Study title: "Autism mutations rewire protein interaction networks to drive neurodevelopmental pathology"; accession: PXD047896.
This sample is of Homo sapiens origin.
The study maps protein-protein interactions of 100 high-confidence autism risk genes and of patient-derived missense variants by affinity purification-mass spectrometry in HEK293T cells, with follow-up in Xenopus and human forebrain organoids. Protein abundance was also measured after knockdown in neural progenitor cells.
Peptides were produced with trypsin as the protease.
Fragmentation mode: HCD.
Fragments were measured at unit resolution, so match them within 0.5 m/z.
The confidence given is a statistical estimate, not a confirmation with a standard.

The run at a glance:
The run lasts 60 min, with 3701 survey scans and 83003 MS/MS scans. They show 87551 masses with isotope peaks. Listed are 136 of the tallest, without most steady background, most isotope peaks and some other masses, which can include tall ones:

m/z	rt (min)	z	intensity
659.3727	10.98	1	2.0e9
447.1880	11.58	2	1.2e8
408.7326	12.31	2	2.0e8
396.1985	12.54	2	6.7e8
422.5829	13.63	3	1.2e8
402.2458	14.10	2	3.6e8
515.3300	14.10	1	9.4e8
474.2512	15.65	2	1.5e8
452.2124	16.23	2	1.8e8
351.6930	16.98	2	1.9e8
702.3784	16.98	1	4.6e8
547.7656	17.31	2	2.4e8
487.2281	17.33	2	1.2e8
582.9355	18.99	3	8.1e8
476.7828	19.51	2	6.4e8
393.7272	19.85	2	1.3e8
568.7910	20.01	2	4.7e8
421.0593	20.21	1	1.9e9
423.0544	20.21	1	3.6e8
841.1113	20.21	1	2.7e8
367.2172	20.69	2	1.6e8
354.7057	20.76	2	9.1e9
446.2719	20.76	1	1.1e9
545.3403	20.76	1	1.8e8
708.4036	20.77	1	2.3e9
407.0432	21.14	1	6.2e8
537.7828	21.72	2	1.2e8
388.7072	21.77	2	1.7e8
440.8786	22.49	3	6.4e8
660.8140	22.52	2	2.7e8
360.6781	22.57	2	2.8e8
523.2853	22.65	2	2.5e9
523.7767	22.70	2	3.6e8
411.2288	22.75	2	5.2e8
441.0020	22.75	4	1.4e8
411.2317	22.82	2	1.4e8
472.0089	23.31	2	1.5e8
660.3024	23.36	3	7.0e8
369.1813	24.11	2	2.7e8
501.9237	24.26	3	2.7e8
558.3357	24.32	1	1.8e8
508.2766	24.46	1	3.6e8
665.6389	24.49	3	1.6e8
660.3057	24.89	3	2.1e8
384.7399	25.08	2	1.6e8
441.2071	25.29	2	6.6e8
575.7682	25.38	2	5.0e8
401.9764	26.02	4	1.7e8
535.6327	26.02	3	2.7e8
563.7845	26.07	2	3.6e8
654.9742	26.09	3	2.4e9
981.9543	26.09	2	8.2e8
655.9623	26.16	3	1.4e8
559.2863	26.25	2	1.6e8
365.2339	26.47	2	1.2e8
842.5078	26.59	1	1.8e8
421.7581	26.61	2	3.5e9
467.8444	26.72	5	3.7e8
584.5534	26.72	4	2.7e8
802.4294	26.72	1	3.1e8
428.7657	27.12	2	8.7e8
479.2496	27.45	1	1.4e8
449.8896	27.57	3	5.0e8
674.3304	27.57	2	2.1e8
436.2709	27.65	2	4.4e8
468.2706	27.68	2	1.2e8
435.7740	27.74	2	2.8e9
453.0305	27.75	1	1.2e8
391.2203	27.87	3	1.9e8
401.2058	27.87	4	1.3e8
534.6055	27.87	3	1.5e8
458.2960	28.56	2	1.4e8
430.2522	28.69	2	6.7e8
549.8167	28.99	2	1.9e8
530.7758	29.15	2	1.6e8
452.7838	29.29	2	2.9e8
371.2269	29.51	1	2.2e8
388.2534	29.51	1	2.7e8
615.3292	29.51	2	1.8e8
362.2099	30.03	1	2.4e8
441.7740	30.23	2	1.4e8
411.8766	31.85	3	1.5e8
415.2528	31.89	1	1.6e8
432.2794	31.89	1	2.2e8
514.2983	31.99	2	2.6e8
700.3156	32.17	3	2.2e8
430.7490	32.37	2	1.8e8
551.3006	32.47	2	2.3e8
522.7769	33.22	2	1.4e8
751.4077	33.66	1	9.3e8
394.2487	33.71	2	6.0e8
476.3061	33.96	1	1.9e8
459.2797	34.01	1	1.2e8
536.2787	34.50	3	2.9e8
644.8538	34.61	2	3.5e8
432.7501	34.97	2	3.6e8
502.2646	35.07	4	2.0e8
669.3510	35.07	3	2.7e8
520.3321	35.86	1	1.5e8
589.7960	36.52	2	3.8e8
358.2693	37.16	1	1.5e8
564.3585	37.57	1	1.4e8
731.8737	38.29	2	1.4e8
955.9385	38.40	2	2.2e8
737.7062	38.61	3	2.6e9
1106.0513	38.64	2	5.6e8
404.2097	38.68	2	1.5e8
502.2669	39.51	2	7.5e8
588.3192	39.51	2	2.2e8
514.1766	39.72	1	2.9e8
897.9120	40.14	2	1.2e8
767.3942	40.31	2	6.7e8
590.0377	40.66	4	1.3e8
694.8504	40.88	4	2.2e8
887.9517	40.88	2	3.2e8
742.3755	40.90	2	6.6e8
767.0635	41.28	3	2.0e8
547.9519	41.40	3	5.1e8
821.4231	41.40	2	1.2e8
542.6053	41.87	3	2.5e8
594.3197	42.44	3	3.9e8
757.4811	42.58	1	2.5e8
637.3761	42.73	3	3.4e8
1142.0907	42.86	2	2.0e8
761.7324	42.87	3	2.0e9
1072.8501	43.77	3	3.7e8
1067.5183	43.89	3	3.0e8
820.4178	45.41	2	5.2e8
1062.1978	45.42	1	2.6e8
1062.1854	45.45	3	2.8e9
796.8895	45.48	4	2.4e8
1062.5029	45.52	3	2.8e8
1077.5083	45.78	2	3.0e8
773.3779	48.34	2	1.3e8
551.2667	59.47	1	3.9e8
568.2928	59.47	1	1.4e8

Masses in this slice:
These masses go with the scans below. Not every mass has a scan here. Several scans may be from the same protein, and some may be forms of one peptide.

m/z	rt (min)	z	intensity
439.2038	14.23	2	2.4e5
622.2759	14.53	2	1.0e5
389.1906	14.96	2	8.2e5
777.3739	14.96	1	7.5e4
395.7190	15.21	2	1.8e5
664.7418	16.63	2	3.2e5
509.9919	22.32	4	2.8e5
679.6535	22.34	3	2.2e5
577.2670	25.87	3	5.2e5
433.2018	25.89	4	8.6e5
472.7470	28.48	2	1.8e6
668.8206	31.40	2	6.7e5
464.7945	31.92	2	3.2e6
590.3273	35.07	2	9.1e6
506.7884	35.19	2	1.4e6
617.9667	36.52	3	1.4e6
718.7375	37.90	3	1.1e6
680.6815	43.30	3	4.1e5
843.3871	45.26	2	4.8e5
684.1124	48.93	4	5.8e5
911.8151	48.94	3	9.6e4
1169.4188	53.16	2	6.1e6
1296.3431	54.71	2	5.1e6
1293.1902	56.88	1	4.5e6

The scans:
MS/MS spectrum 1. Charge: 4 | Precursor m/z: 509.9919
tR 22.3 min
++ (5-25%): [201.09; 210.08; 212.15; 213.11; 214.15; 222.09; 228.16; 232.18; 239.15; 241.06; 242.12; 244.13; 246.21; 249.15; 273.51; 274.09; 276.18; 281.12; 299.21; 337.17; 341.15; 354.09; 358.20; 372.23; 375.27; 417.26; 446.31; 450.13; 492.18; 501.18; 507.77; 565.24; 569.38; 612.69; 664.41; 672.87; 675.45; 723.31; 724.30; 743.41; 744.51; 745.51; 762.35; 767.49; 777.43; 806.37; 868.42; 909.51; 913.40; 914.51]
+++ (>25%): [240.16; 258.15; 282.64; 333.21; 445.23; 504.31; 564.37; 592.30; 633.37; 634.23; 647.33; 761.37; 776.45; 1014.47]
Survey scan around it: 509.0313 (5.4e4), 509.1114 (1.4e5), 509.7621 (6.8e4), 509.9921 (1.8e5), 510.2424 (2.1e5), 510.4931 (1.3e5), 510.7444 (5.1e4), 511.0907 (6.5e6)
Assignments: 445.23 -> b4 | 592.30 -> b5 | 776.45 -> y7 | 647.33 -> y6 | 258.15 -> y2-H2O | 1014.47 -> y9 | 375.27 -> y3 | 276.18 -> y2 | 913.40 -> y8 | 446.31 -> b4 iso1 | 417.26 -> a4 | 341.15 -> b3-NH3 | 358.20 -> b3 | 507.77 -> y9²⁺ | 724.30 -> b13²⁺ | 914.51 -> y8 iso1 | 777.43 -> y7 iso1 | 723.31 -> y13²⁺ | 244.13 -> b2 | 672.87 -> y12²⁺
Match: SRNSFTCQVTHEGNTVEK (prob. 99%)

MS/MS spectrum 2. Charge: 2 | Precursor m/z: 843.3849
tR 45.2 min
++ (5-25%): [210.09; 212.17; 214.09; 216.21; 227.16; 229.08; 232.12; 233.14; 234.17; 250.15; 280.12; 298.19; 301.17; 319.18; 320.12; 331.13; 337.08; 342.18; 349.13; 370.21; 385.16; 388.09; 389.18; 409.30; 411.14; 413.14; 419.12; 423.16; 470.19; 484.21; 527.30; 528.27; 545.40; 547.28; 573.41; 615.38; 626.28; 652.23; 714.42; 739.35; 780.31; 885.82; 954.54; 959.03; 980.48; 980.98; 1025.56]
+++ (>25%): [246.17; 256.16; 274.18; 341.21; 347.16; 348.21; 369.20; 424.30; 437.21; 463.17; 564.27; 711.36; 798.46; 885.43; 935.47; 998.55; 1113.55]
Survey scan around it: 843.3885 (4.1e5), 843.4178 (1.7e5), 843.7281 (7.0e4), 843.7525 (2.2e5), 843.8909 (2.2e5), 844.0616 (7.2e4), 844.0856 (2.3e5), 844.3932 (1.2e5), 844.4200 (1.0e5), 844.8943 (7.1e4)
Assignments: 347.16 -> b3 | 1113.55 -> y10 | 885.43 -> y8 | 998.55 -> y9 | 564.27 -> y5 | 463.17 -> y4 | 711.36 -> y6 | 798.46 -> y7 | 980.48 -> y9-H2O | 234.17 -> y2 | 319.18 -> a3 | 547.28 -> y5-NH3 | 573.41 -> b5 | 216.21 -> y2-H2O | 545.40 -> a5
Match: GEC[Carbamidomethyl]LLDLSSFTDNSK (prob. 99%)
Protein: Retinoblastoma-like protein 1 (RBL1, P28749)

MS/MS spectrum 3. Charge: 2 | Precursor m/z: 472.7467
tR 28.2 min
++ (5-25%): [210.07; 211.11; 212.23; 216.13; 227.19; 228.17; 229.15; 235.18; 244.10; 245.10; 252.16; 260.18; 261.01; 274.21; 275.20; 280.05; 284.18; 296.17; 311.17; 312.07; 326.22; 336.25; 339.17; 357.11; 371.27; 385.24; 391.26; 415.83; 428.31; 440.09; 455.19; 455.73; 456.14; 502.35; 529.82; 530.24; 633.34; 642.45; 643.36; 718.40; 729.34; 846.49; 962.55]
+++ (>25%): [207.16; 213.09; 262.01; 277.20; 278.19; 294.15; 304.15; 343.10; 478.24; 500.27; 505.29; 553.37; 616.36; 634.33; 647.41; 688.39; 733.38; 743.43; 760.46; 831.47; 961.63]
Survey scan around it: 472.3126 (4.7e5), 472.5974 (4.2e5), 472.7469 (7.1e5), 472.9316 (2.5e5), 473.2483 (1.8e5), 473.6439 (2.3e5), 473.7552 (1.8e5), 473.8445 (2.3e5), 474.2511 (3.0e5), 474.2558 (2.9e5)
Assignments: 278.19 -> y2 | 634.33 -> y5 | 733.38 -> y6 | 505.29 -> y4 | 294.15 -> b3-NH3 | 260.18 -> y2-H2O | 311.17 -> b3 | 391.26 -> y3 | 415.83 -> y7²⁺ | 440.09 -> b4
Match: NPVENIMK (prob. 99%)
Protein: Retinoblastoma-like protein 1 (RBL1, P28749)

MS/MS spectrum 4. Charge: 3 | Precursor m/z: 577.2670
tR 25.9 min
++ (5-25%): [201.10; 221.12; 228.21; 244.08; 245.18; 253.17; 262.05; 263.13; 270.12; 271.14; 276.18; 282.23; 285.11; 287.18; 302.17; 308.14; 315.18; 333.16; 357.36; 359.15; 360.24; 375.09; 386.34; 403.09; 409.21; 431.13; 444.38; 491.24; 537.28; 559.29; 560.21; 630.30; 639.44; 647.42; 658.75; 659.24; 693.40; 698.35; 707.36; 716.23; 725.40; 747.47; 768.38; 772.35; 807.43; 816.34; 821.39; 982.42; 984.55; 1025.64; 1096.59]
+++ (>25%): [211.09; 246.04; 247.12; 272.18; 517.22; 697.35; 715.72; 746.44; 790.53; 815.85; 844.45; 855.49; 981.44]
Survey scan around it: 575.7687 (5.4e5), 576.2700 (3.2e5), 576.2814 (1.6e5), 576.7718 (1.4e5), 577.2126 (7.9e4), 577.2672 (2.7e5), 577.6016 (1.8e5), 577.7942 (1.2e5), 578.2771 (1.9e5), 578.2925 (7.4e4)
Assignments: 272.18 -> y2 | 715.72 -> y11²⁺ | 844.45 -> y6 | 697.35 -> y5 | 517.22 -> b9²⁺ | 815.85 -> y13²⁺ | 981.44 -> y7 | 409.21 -> y3 | 491.24 -> y7²⁺ | 772.35 -> y12²⁺ | 658.75 -> y10²⁺ | 1096.59 -> y8 | 698.35 -> y5 iso1 | 282.23 -> b3-H2O | 375.09 -> b7²⁺ | 537.28 -> y4 | 630.30 -> y9²⁺ | 982.42 -> y7 iso1
Match: VSINGYDHFC[Carbamidomethyl]QHPR (prob. 99%)
Protein: E3 ubiquitin-protein ligase RNF216 (RNF216, Q9NWF9)

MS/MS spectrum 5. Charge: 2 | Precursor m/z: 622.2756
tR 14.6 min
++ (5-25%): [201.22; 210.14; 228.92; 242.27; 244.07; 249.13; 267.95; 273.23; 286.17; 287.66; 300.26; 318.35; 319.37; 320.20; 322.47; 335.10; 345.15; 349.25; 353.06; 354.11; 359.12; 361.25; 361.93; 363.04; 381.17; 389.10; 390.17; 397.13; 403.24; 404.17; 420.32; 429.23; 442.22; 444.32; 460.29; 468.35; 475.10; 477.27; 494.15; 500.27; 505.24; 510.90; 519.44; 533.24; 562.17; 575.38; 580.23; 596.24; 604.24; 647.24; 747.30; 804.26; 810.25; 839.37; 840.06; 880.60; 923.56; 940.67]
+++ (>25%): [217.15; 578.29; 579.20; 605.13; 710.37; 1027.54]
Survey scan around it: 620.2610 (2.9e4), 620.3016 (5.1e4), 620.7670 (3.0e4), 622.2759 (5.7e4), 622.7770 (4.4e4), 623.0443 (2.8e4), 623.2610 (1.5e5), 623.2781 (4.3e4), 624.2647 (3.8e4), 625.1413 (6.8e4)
Assignments: 1027.54 -> y9 | 710.37 -> y6 | 217.15 -> b2 | 286.17 -> b3-H2O | 596.24 -> y5 | 201.22 -> y2-NH3 | 468.35 -> y4 | 839.37 -> y7 | 381.17 -> y3 | 420.32 -> y7²⁺
Match: SESTENQSYAK (prob. 99%)
Protein: Erbin (ERBIN, Q96RT1)

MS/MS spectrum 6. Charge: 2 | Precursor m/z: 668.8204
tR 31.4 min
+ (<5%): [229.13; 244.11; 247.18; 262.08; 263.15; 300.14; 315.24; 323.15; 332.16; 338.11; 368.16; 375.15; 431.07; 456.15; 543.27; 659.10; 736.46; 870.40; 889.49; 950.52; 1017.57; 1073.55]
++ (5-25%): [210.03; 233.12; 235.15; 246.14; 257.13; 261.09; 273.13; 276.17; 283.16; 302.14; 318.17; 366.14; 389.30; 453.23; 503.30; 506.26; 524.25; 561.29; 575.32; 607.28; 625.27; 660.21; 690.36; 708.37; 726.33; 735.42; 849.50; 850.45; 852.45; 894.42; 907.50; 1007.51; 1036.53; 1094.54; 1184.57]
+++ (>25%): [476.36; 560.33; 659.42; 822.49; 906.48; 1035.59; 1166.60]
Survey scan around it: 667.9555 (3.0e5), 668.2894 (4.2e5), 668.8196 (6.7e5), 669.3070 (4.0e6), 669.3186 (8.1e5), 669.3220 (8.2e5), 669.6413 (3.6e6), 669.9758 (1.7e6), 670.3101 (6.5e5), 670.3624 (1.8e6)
Assignments: 906.48 -> y8 | 659.42 -> p-H2O²⁺ | 1035.59 -> y9 | 476.36 -> y4 | 1166.60 -> y10 | 735.42 -> y6 | 575.32 -> y5 | 849.50 -> y7 | 907.50 -> y8 iso1 | 276.17 -> y2 | 1036.53 -> y9 iso1 | 850.45 -> y7 iso1 | 389.30 -> y3 | 302.14 -> b3 | 889.49 -> y8-NH3 | 1017.57 -> y9-H2O | 736.46 -> y6 iso1 | 368.16 -> y6²⁺
Match: GIMEGNC[Carbamidomethyl]VSLTR (prob. 99%)
Protein: Retinoblastoma-like protein 1 (RBL1, P28749)

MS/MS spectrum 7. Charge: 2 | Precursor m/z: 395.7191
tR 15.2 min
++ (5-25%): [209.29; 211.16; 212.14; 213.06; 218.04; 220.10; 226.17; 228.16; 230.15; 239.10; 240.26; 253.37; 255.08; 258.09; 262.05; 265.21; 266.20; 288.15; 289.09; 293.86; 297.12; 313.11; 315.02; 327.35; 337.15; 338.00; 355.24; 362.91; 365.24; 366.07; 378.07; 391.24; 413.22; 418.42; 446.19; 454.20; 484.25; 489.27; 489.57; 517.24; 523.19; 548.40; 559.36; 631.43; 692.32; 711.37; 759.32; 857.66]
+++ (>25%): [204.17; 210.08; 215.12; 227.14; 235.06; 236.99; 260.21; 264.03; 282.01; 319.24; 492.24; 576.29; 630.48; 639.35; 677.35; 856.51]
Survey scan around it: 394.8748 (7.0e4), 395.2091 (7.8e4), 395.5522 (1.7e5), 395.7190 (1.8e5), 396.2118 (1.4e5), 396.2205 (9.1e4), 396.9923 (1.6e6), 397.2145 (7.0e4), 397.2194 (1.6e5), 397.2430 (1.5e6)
Assignments: 319.24 -> y3 | 204.17 -> y2 | 576.29 -> y6 | 677.35 -> y7 | 210.08 -> y4²⁺ | 215.12 -> b2 | 489.27 -> y5 | 355.24 -> b4-H2O
Match: ITSAVDGK (prob. 90%)
Protein: Erbin (ERBIN, Q96RT1)

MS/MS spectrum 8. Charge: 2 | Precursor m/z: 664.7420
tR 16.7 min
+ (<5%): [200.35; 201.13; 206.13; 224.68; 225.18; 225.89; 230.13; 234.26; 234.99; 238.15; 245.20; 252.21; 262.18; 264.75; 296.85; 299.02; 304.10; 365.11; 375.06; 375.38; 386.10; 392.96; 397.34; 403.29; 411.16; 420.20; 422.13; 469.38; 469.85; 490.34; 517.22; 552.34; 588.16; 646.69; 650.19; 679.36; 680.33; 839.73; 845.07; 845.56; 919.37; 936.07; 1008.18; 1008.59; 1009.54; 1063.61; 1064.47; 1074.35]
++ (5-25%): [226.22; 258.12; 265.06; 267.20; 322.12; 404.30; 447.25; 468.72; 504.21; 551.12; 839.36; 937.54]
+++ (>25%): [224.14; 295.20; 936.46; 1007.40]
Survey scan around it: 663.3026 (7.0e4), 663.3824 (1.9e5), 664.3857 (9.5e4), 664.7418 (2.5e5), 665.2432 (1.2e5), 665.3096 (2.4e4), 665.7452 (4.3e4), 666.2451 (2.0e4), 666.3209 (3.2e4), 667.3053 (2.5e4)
Assignments: 936.46 -> y7 | 224.14 -> b3-H3PO4 | 1007.40 -> y8 | 295.20 -> b4-H3PO4 | 265.06 -> b2 | 468.72 -> y7²⁺ | 322.12 -> b3 | 839.36 -> y6 | 937.54 -> y7 iso1 | 504.21 -> y8²⁺ | 551.12 -> y4 | 365.11 -> a4 | 1064.47 -> y9 | 420.20 -> y6²⁺ | 680.33 -> b7-H3PO4 | 422.13 -> y3 | 679.36 -> y5 | 375.06 -> b4-H2O | 304.10 -> b3-H2O | 262.18 -> y2 | 490.34 -> b5 | 919.37 -> y7-NH3 | 650.19 -> b6
Match: S[Phospho]PGAPC[Carbamidomethyl]QEC[Carbamidomethyl]SR (prob. 98%)
Protein: E3 ubiquitin-protein ligase RNF216 (RNF216, Q9NWF9)

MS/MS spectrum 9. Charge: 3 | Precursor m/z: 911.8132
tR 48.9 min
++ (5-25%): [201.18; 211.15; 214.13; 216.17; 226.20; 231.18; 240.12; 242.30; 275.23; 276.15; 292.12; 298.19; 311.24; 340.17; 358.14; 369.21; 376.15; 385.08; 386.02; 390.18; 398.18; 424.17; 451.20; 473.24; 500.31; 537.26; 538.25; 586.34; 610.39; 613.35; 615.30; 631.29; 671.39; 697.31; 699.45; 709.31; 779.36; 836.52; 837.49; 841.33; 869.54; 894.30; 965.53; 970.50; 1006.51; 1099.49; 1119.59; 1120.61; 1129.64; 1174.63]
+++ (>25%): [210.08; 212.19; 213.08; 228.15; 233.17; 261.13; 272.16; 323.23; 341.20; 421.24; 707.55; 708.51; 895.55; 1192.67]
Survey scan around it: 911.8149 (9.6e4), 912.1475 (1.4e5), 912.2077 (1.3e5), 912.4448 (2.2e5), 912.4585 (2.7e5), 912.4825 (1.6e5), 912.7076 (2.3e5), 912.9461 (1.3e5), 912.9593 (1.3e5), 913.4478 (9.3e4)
Assignments: 707.55 -> y6 | 708.51 -> y6 iso1 | 421.24 -> b3 | 272.16 -> y2 | 610.39 -> y5 | 1119.59 -> b9 | 1006.51 -> b8 | 965.53 -> y8 | 1120.61 -> b9 iso1 | 836.52 -> y7 | 631.29 -> b5 | 613.35 -> b5-H2O or y10²⁺ | 500.31 -> b4-H2O | 292.12 -> b2 | 615.30 -> y15³⁺
Match: KYEPIFLDIFQNPYEEPPKLPR (prob. 99%)
Protein: Retinoblastoma-like protein 1 (RBL1, P28749)

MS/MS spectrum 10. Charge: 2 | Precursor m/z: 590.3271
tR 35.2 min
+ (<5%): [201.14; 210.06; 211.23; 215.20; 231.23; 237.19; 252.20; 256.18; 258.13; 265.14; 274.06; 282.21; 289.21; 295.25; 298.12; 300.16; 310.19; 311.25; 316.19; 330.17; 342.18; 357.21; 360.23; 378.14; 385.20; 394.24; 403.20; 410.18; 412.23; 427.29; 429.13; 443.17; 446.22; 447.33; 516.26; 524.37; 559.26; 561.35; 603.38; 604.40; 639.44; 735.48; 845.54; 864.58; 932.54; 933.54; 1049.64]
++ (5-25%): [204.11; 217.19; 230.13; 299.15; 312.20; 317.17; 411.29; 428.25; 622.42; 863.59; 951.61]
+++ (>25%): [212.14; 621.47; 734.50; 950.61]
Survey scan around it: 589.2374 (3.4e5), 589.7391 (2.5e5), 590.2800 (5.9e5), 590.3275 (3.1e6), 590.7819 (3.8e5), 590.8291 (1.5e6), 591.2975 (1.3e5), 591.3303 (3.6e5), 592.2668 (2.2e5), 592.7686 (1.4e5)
Assignments: 621.47 -> y5 | 950.61 -> y8 | 734.50 -> y6 | 212.14 -> b2-H2O | 299.15 -> b3-H2O | 428.25 -> b4-H2O | 863.59 -> y7 | 411.29 -> y3 | 622.42 -> y5 iso1 | 312.20 -> y2 | 230.13 -> b2 | 317.17 -> b3 | 951.61 -> y8 iso1 | 524.37 -> y4 | 604.40 -> y5-NH3 | 446.22 -> b4 | 311.25 -> y5²⁺ | 295.25 -> y2-NH3 | 735.48 -> y6 iso1 | 864.58 -> y7 iso1 | 429.13 -> b4-H2O iso1 | 412.23 -> y3 iso1
Match: [Carbamyl]-SVSELPIVHR (prob. 85%)

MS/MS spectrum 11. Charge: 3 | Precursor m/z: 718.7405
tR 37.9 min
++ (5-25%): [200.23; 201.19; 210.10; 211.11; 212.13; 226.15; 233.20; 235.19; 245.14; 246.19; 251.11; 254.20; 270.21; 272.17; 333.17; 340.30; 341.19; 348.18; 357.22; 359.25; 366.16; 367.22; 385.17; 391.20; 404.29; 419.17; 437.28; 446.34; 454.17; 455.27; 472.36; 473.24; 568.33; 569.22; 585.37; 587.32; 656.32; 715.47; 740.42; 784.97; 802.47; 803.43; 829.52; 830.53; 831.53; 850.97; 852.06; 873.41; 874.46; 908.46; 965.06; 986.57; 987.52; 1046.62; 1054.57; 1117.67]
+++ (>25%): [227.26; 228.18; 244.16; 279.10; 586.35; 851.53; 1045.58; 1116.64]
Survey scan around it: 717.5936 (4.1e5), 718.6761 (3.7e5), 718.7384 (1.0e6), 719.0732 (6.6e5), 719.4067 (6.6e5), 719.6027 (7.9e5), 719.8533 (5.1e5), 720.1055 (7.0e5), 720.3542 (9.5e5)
Assignments: 227.26 -> b2 | 244.16 -> y2 | 1116.64 -> y10 | 586.35 -> y5 | 1045.58 -> y9 | 1117.67 -> y10 iso1 | 850.97 -> y16²⁺ | 1046.62 -> y9 iso1 | 830.53 -> y7 | 357.22 -> y3 | 226.15 -> y2-H2O | 908.46 -> y17²⁺ or b9-NH3 | 784.97 -> b15²⁺ | 802.47 -> y15²⁺ | 340.30 -> b3 | 587.32 -> y5 iso1 | 437.28 -> b4-NH3 | 715.47 -> y6
Match: IIINPSSSLLASQDETKLPK (prob. 99%)
Protein: E3 ubiquitin-protein ligase RNF216 (RNF216, Q9NWF9)

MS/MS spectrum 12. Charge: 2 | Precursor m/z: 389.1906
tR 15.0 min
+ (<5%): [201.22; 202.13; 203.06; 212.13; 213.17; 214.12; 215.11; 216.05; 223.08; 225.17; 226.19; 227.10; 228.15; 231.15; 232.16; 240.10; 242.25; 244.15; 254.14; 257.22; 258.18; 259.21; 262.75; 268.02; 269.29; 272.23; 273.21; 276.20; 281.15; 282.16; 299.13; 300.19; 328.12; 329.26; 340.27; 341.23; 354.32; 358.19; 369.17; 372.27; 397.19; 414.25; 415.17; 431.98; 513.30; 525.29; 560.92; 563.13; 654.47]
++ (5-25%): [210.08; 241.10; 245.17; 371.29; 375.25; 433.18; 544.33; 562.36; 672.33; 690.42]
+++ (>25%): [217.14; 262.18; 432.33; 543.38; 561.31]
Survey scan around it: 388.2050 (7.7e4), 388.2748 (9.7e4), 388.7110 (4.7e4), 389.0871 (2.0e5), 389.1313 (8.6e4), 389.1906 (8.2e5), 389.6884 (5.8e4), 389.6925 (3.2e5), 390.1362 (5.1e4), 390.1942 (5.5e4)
Assignments: 561.31 -> y5 | 432.33 -> y4 | 217.14 -> b2 | 543.38 -> y5-H2O | 262.18 -> y2 | 245.17 -> y2-NH3 | 690.42 -> y6 | 433.18 -> y4 iso1 | 562.36 -> y5 iso1 | 375.25 -> y3 | 672.33 -> y6-H2O | 414.25 -> y4-H2O | 244.15 -> y2-H2O | 328.12 -> b3-H2O
Match: SEEGLSR (prob. 90%)
Protein: Retinoblastoma-like protein 1 (RBL1, P28749)

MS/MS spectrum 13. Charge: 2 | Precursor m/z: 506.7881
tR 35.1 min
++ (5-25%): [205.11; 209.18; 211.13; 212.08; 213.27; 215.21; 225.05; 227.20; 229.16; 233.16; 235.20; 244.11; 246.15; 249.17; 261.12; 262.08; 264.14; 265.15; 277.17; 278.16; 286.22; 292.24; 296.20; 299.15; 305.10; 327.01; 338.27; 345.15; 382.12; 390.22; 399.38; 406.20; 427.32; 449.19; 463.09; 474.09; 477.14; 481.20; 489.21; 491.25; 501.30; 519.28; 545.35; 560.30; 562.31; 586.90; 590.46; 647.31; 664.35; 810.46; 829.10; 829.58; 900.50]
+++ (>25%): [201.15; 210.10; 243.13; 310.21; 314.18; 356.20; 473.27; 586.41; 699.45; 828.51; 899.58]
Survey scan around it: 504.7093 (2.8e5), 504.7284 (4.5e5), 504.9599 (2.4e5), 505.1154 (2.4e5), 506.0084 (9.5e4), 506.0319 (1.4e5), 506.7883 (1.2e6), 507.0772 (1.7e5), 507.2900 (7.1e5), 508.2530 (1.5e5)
Assignments: 899.58 -> y7 | 828.51 -> y6 | 473.27 -> y3 | 310.21 -> y2 | 314.18 -> b3 | 586.41 -> y4 | 699.45 -> y5 | 427.32 -> b4 | 810.46 -> y6-H2O | 296.20 -> b3-H2O | 292.24 -> y2-H2O | 900.50 -> y7 iso1 | 474.09 -> y3 iso1 | 286.22 -> a3
Match: LAEILYYK (prob. 99%)
Protein: Retinoblastoma-like protein 1 (RBL1, P28749)

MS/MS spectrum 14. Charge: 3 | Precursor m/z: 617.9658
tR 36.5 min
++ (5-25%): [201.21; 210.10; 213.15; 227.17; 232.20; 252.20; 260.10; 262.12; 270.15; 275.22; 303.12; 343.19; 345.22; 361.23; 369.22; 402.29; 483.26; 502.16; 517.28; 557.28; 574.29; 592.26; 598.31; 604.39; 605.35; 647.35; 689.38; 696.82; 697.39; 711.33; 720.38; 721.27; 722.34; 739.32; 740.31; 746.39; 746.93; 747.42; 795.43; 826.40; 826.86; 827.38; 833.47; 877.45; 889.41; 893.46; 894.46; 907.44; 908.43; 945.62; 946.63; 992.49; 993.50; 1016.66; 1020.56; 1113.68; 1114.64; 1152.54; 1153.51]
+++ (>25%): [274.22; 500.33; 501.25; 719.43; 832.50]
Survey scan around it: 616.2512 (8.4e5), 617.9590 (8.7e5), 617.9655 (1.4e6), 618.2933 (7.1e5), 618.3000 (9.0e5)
Assignments: 719.43 -> y6 | 832.50 -> y7 | 604.39 -> y5 | 739.32 -> b6 | 720.38 -> y6 iso1 | 833.47 -> y7 iso1 | 907.44 -> b8 | 945.62 -> y8 | 402.29 -> y3 | 908.43 -> b8 iso1 | 740.31 -> b6 iso1 | 574.29 -> b5-H2O | 592.26 -> b5 | 946.63 -> y8 iso1 | 345.22 -> b3 | 1113.68 -> y10 | 711.33 -> a6 | 605.35 -> y5 iso1 | 1114.64 -> y10 iso1 | 1016.66 -> y9 | 557.28 -> y10²⁺ | 1020.56 -> b9 | 889.41 -> b8-H2O | 517.28 -> y4
Match: C[Carbamidomethyl]PSC[Carbamidomethyl]SFPALLDSDVKR (prob. 90%)
Protein: E3 ubiquitin-protein ligase RNF216 (RNF216, Q9NWF9)

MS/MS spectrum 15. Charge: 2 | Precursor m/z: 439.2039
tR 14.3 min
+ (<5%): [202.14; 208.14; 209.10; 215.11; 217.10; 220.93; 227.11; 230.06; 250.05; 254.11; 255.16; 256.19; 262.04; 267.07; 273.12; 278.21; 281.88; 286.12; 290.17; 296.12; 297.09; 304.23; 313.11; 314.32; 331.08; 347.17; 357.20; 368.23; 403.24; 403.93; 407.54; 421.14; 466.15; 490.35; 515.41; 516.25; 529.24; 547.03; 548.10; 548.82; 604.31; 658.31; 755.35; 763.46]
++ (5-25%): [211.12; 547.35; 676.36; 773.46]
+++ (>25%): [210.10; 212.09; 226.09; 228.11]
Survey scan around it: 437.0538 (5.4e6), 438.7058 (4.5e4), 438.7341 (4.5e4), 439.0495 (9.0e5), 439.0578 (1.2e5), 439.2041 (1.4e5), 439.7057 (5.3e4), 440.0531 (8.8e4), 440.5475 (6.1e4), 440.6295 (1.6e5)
Assignments: 547.35 -> y5 | 676.36 -> y6 | 658.31 -> y6-H2O | 290.17 -> y2 | 403.24 -> y3 | 763.46 -> y7 | 490.35 -> y4 | 202.14 -> b2 | 273.12 -> y2-NH3
Match: NSEGSLDR (prob. 90%)
Protein: Ubiquitin carboxyl-terminal hydrolase 11 (USP11, P51784)

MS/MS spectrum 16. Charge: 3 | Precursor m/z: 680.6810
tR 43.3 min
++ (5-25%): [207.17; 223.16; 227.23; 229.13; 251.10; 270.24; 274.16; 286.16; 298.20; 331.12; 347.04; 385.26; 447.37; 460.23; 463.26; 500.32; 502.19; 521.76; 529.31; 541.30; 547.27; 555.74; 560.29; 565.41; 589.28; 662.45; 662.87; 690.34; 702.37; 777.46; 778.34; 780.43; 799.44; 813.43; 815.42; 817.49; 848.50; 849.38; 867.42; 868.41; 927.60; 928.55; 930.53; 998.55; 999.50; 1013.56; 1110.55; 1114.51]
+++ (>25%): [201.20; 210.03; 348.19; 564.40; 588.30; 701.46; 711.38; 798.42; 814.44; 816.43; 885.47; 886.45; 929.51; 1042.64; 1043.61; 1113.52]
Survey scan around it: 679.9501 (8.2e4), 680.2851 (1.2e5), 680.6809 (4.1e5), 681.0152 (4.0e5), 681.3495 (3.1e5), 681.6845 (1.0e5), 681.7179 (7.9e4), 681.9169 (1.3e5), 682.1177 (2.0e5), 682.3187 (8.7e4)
Relative to scan 2, the neutral mass is about 354.27 Da heavier. Recurring here: scan 2's y4, y5, y6, y7, y8, y9 and y10. Moved by the same mass: that scan's b3 to 701.46 (b6 here), b5 to 927.60 (b8 here).
Assignments: 885.47 -> y8 | 798.42 -> y7 | 814.44 -> b7 | 564.40 -> y5 | 711.38 -> y6 | 1042.64 -> b9 | 701.46 -> b6 | 1113.52 -> y10 | 348.19 -> y3 | 886.45 -> y8 iso1 | 1043.61 -> b9 iso1 | 463.26 -> y4 | 799.44 -> y7 iso1 | 998.55 -> y9 | 815.42 -> b7 iso1 | 227.23 -> b2 | 1114.51 -> y10 iso1 | 702.37 -> b6 iso1 | 867.42 -> y8-H2O | 565.41 -> y5 iso1 | 521.76 -> b9²⁺ | 541.30 -> b5 | 927.60 -> b8 | 780.43 -> y7-H2O or b14-H2O²⁺ | 547.27 -> y5-NH3 | 999.50 -> y9 iso1
Match: ILKGEC[Carbamidomethyl]LLDLSSFTDNSK (prob. 99%)
Protein: Retinoblastoma-like protein 1 (RBL1, P28749)

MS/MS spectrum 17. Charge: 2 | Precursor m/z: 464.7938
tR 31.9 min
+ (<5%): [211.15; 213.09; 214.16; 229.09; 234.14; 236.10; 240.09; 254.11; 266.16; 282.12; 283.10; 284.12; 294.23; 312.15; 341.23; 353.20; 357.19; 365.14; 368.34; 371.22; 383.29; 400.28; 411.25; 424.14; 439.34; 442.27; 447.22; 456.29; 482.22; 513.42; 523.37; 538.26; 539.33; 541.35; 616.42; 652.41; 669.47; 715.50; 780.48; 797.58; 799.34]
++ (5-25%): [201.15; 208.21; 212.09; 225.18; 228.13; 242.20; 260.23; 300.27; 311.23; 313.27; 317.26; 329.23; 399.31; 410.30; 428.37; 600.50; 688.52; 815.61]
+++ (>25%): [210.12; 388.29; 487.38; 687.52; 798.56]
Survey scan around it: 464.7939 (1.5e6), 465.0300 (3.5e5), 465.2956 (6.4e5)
Assignments: 687.52 -> y7 | 388.29 -> y4 | 487.38 -> y5 | 798.56 -> y8-NH3 | 225.18 -> b2-NH3 | 242.20 -> b2 | 317.26 -> y3 | 600.50 -> y6 | 815.61 -> y8 | 300.27 -> y3-NH3 | 329.23 -> b3 | 311.23 -> b3-H2O | 260.23 -> y2 | 688.52 -> y7 iso1 | 214.16 -> a2 | 797.58 -> y8-H2O | 513.42 -> a5 | 371.22 -> y4-NH3 | 541.35 -> b5 | 523.37 -> b5-H2O | 442.27 -> b4
Match: LQSIVAGLK (prob. 99%)
Protein: Retinoblastoma-like protein 1 (RBL1, P28749)

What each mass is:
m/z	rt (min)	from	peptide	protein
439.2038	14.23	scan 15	NSEGSLDR	USP11
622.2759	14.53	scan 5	SESTENQSYAK	ERBIN
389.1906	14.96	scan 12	SEEGLSR	RBL1
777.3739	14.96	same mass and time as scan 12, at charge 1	SEEGLSR	RBL1
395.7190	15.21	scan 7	ITSAVDGK	ERBIN
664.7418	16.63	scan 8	S[Phospho]PGAPC[Carbamidomethyl]QEC[Carbamidomethyl]SR	RNF216
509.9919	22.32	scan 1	SRNSFTCQVTHEGNTVEK	-
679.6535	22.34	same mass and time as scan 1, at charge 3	SRNSFTCQVTHEGNTVEK	-
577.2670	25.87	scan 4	VSINGYDHFC[Carbamidomethyl]QHPR	RNF216
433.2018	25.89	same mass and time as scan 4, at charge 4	VSINGYDHFC[Carbamidomethyl]QHPR	RNF216
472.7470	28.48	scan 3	NPVENIMK	RBL1
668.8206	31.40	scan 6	GIMEGNC[Carbamidomethyl]VSLTR	RBL1
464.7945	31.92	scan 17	LQSIVAGLK	RBL1
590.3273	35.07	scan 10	[Carbamyl]-SVSELPIVHR	-
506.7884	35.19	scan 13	LAEILYYK	RBL1
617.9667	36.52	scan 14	C[Carbamidomethyl]PSC[Carbamidomethyl]SFPALLDSDVKR	RNF216
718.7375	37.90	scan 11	IIINPSSSLLASQDETKLPK	RNF216
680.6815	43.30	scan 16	ILKGEC[Carbamidomethyl]LLDLSSFTDNSK	RBL1
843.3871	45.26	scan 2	GEC[Carbamidomethyl]LLDLSSFTDNSK	RBL1
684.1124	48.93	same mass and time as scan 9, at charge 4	KYEPIFLDIFQNPYEEPPKLPR	RBL1
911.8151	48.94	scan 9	KYEPIFLDIFQNPYEEPPKLPR	RBL1
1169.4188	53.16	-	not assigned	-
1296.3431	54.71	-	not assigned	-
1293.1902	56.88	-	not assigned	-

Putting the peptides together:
- Scans 2, 3, 6, 9, 12, 13, 16 and 17: 8 peptides of Retinoblastoma-like protein 1 (RBL1, P28749). These scans cover residues 78-89, 138-159, 283-300, 397-405, 422-429, 463-470 and 543-549 of its 1068 residues.
- Scans 4, 8, 11 and 14: 4 peptides of E3 ubiquitin-protein ligase RNF216 (RNF216, Q9NWF9). These scans cover residues 335-354, 605-620 and 705-729 of its 866 residues.
- Scans 5 and 7: 2 peptides of Erbin (ERBIN, Q96RT1). These scans cover residues 901-908 and 1013-1023 of its 1412 residues.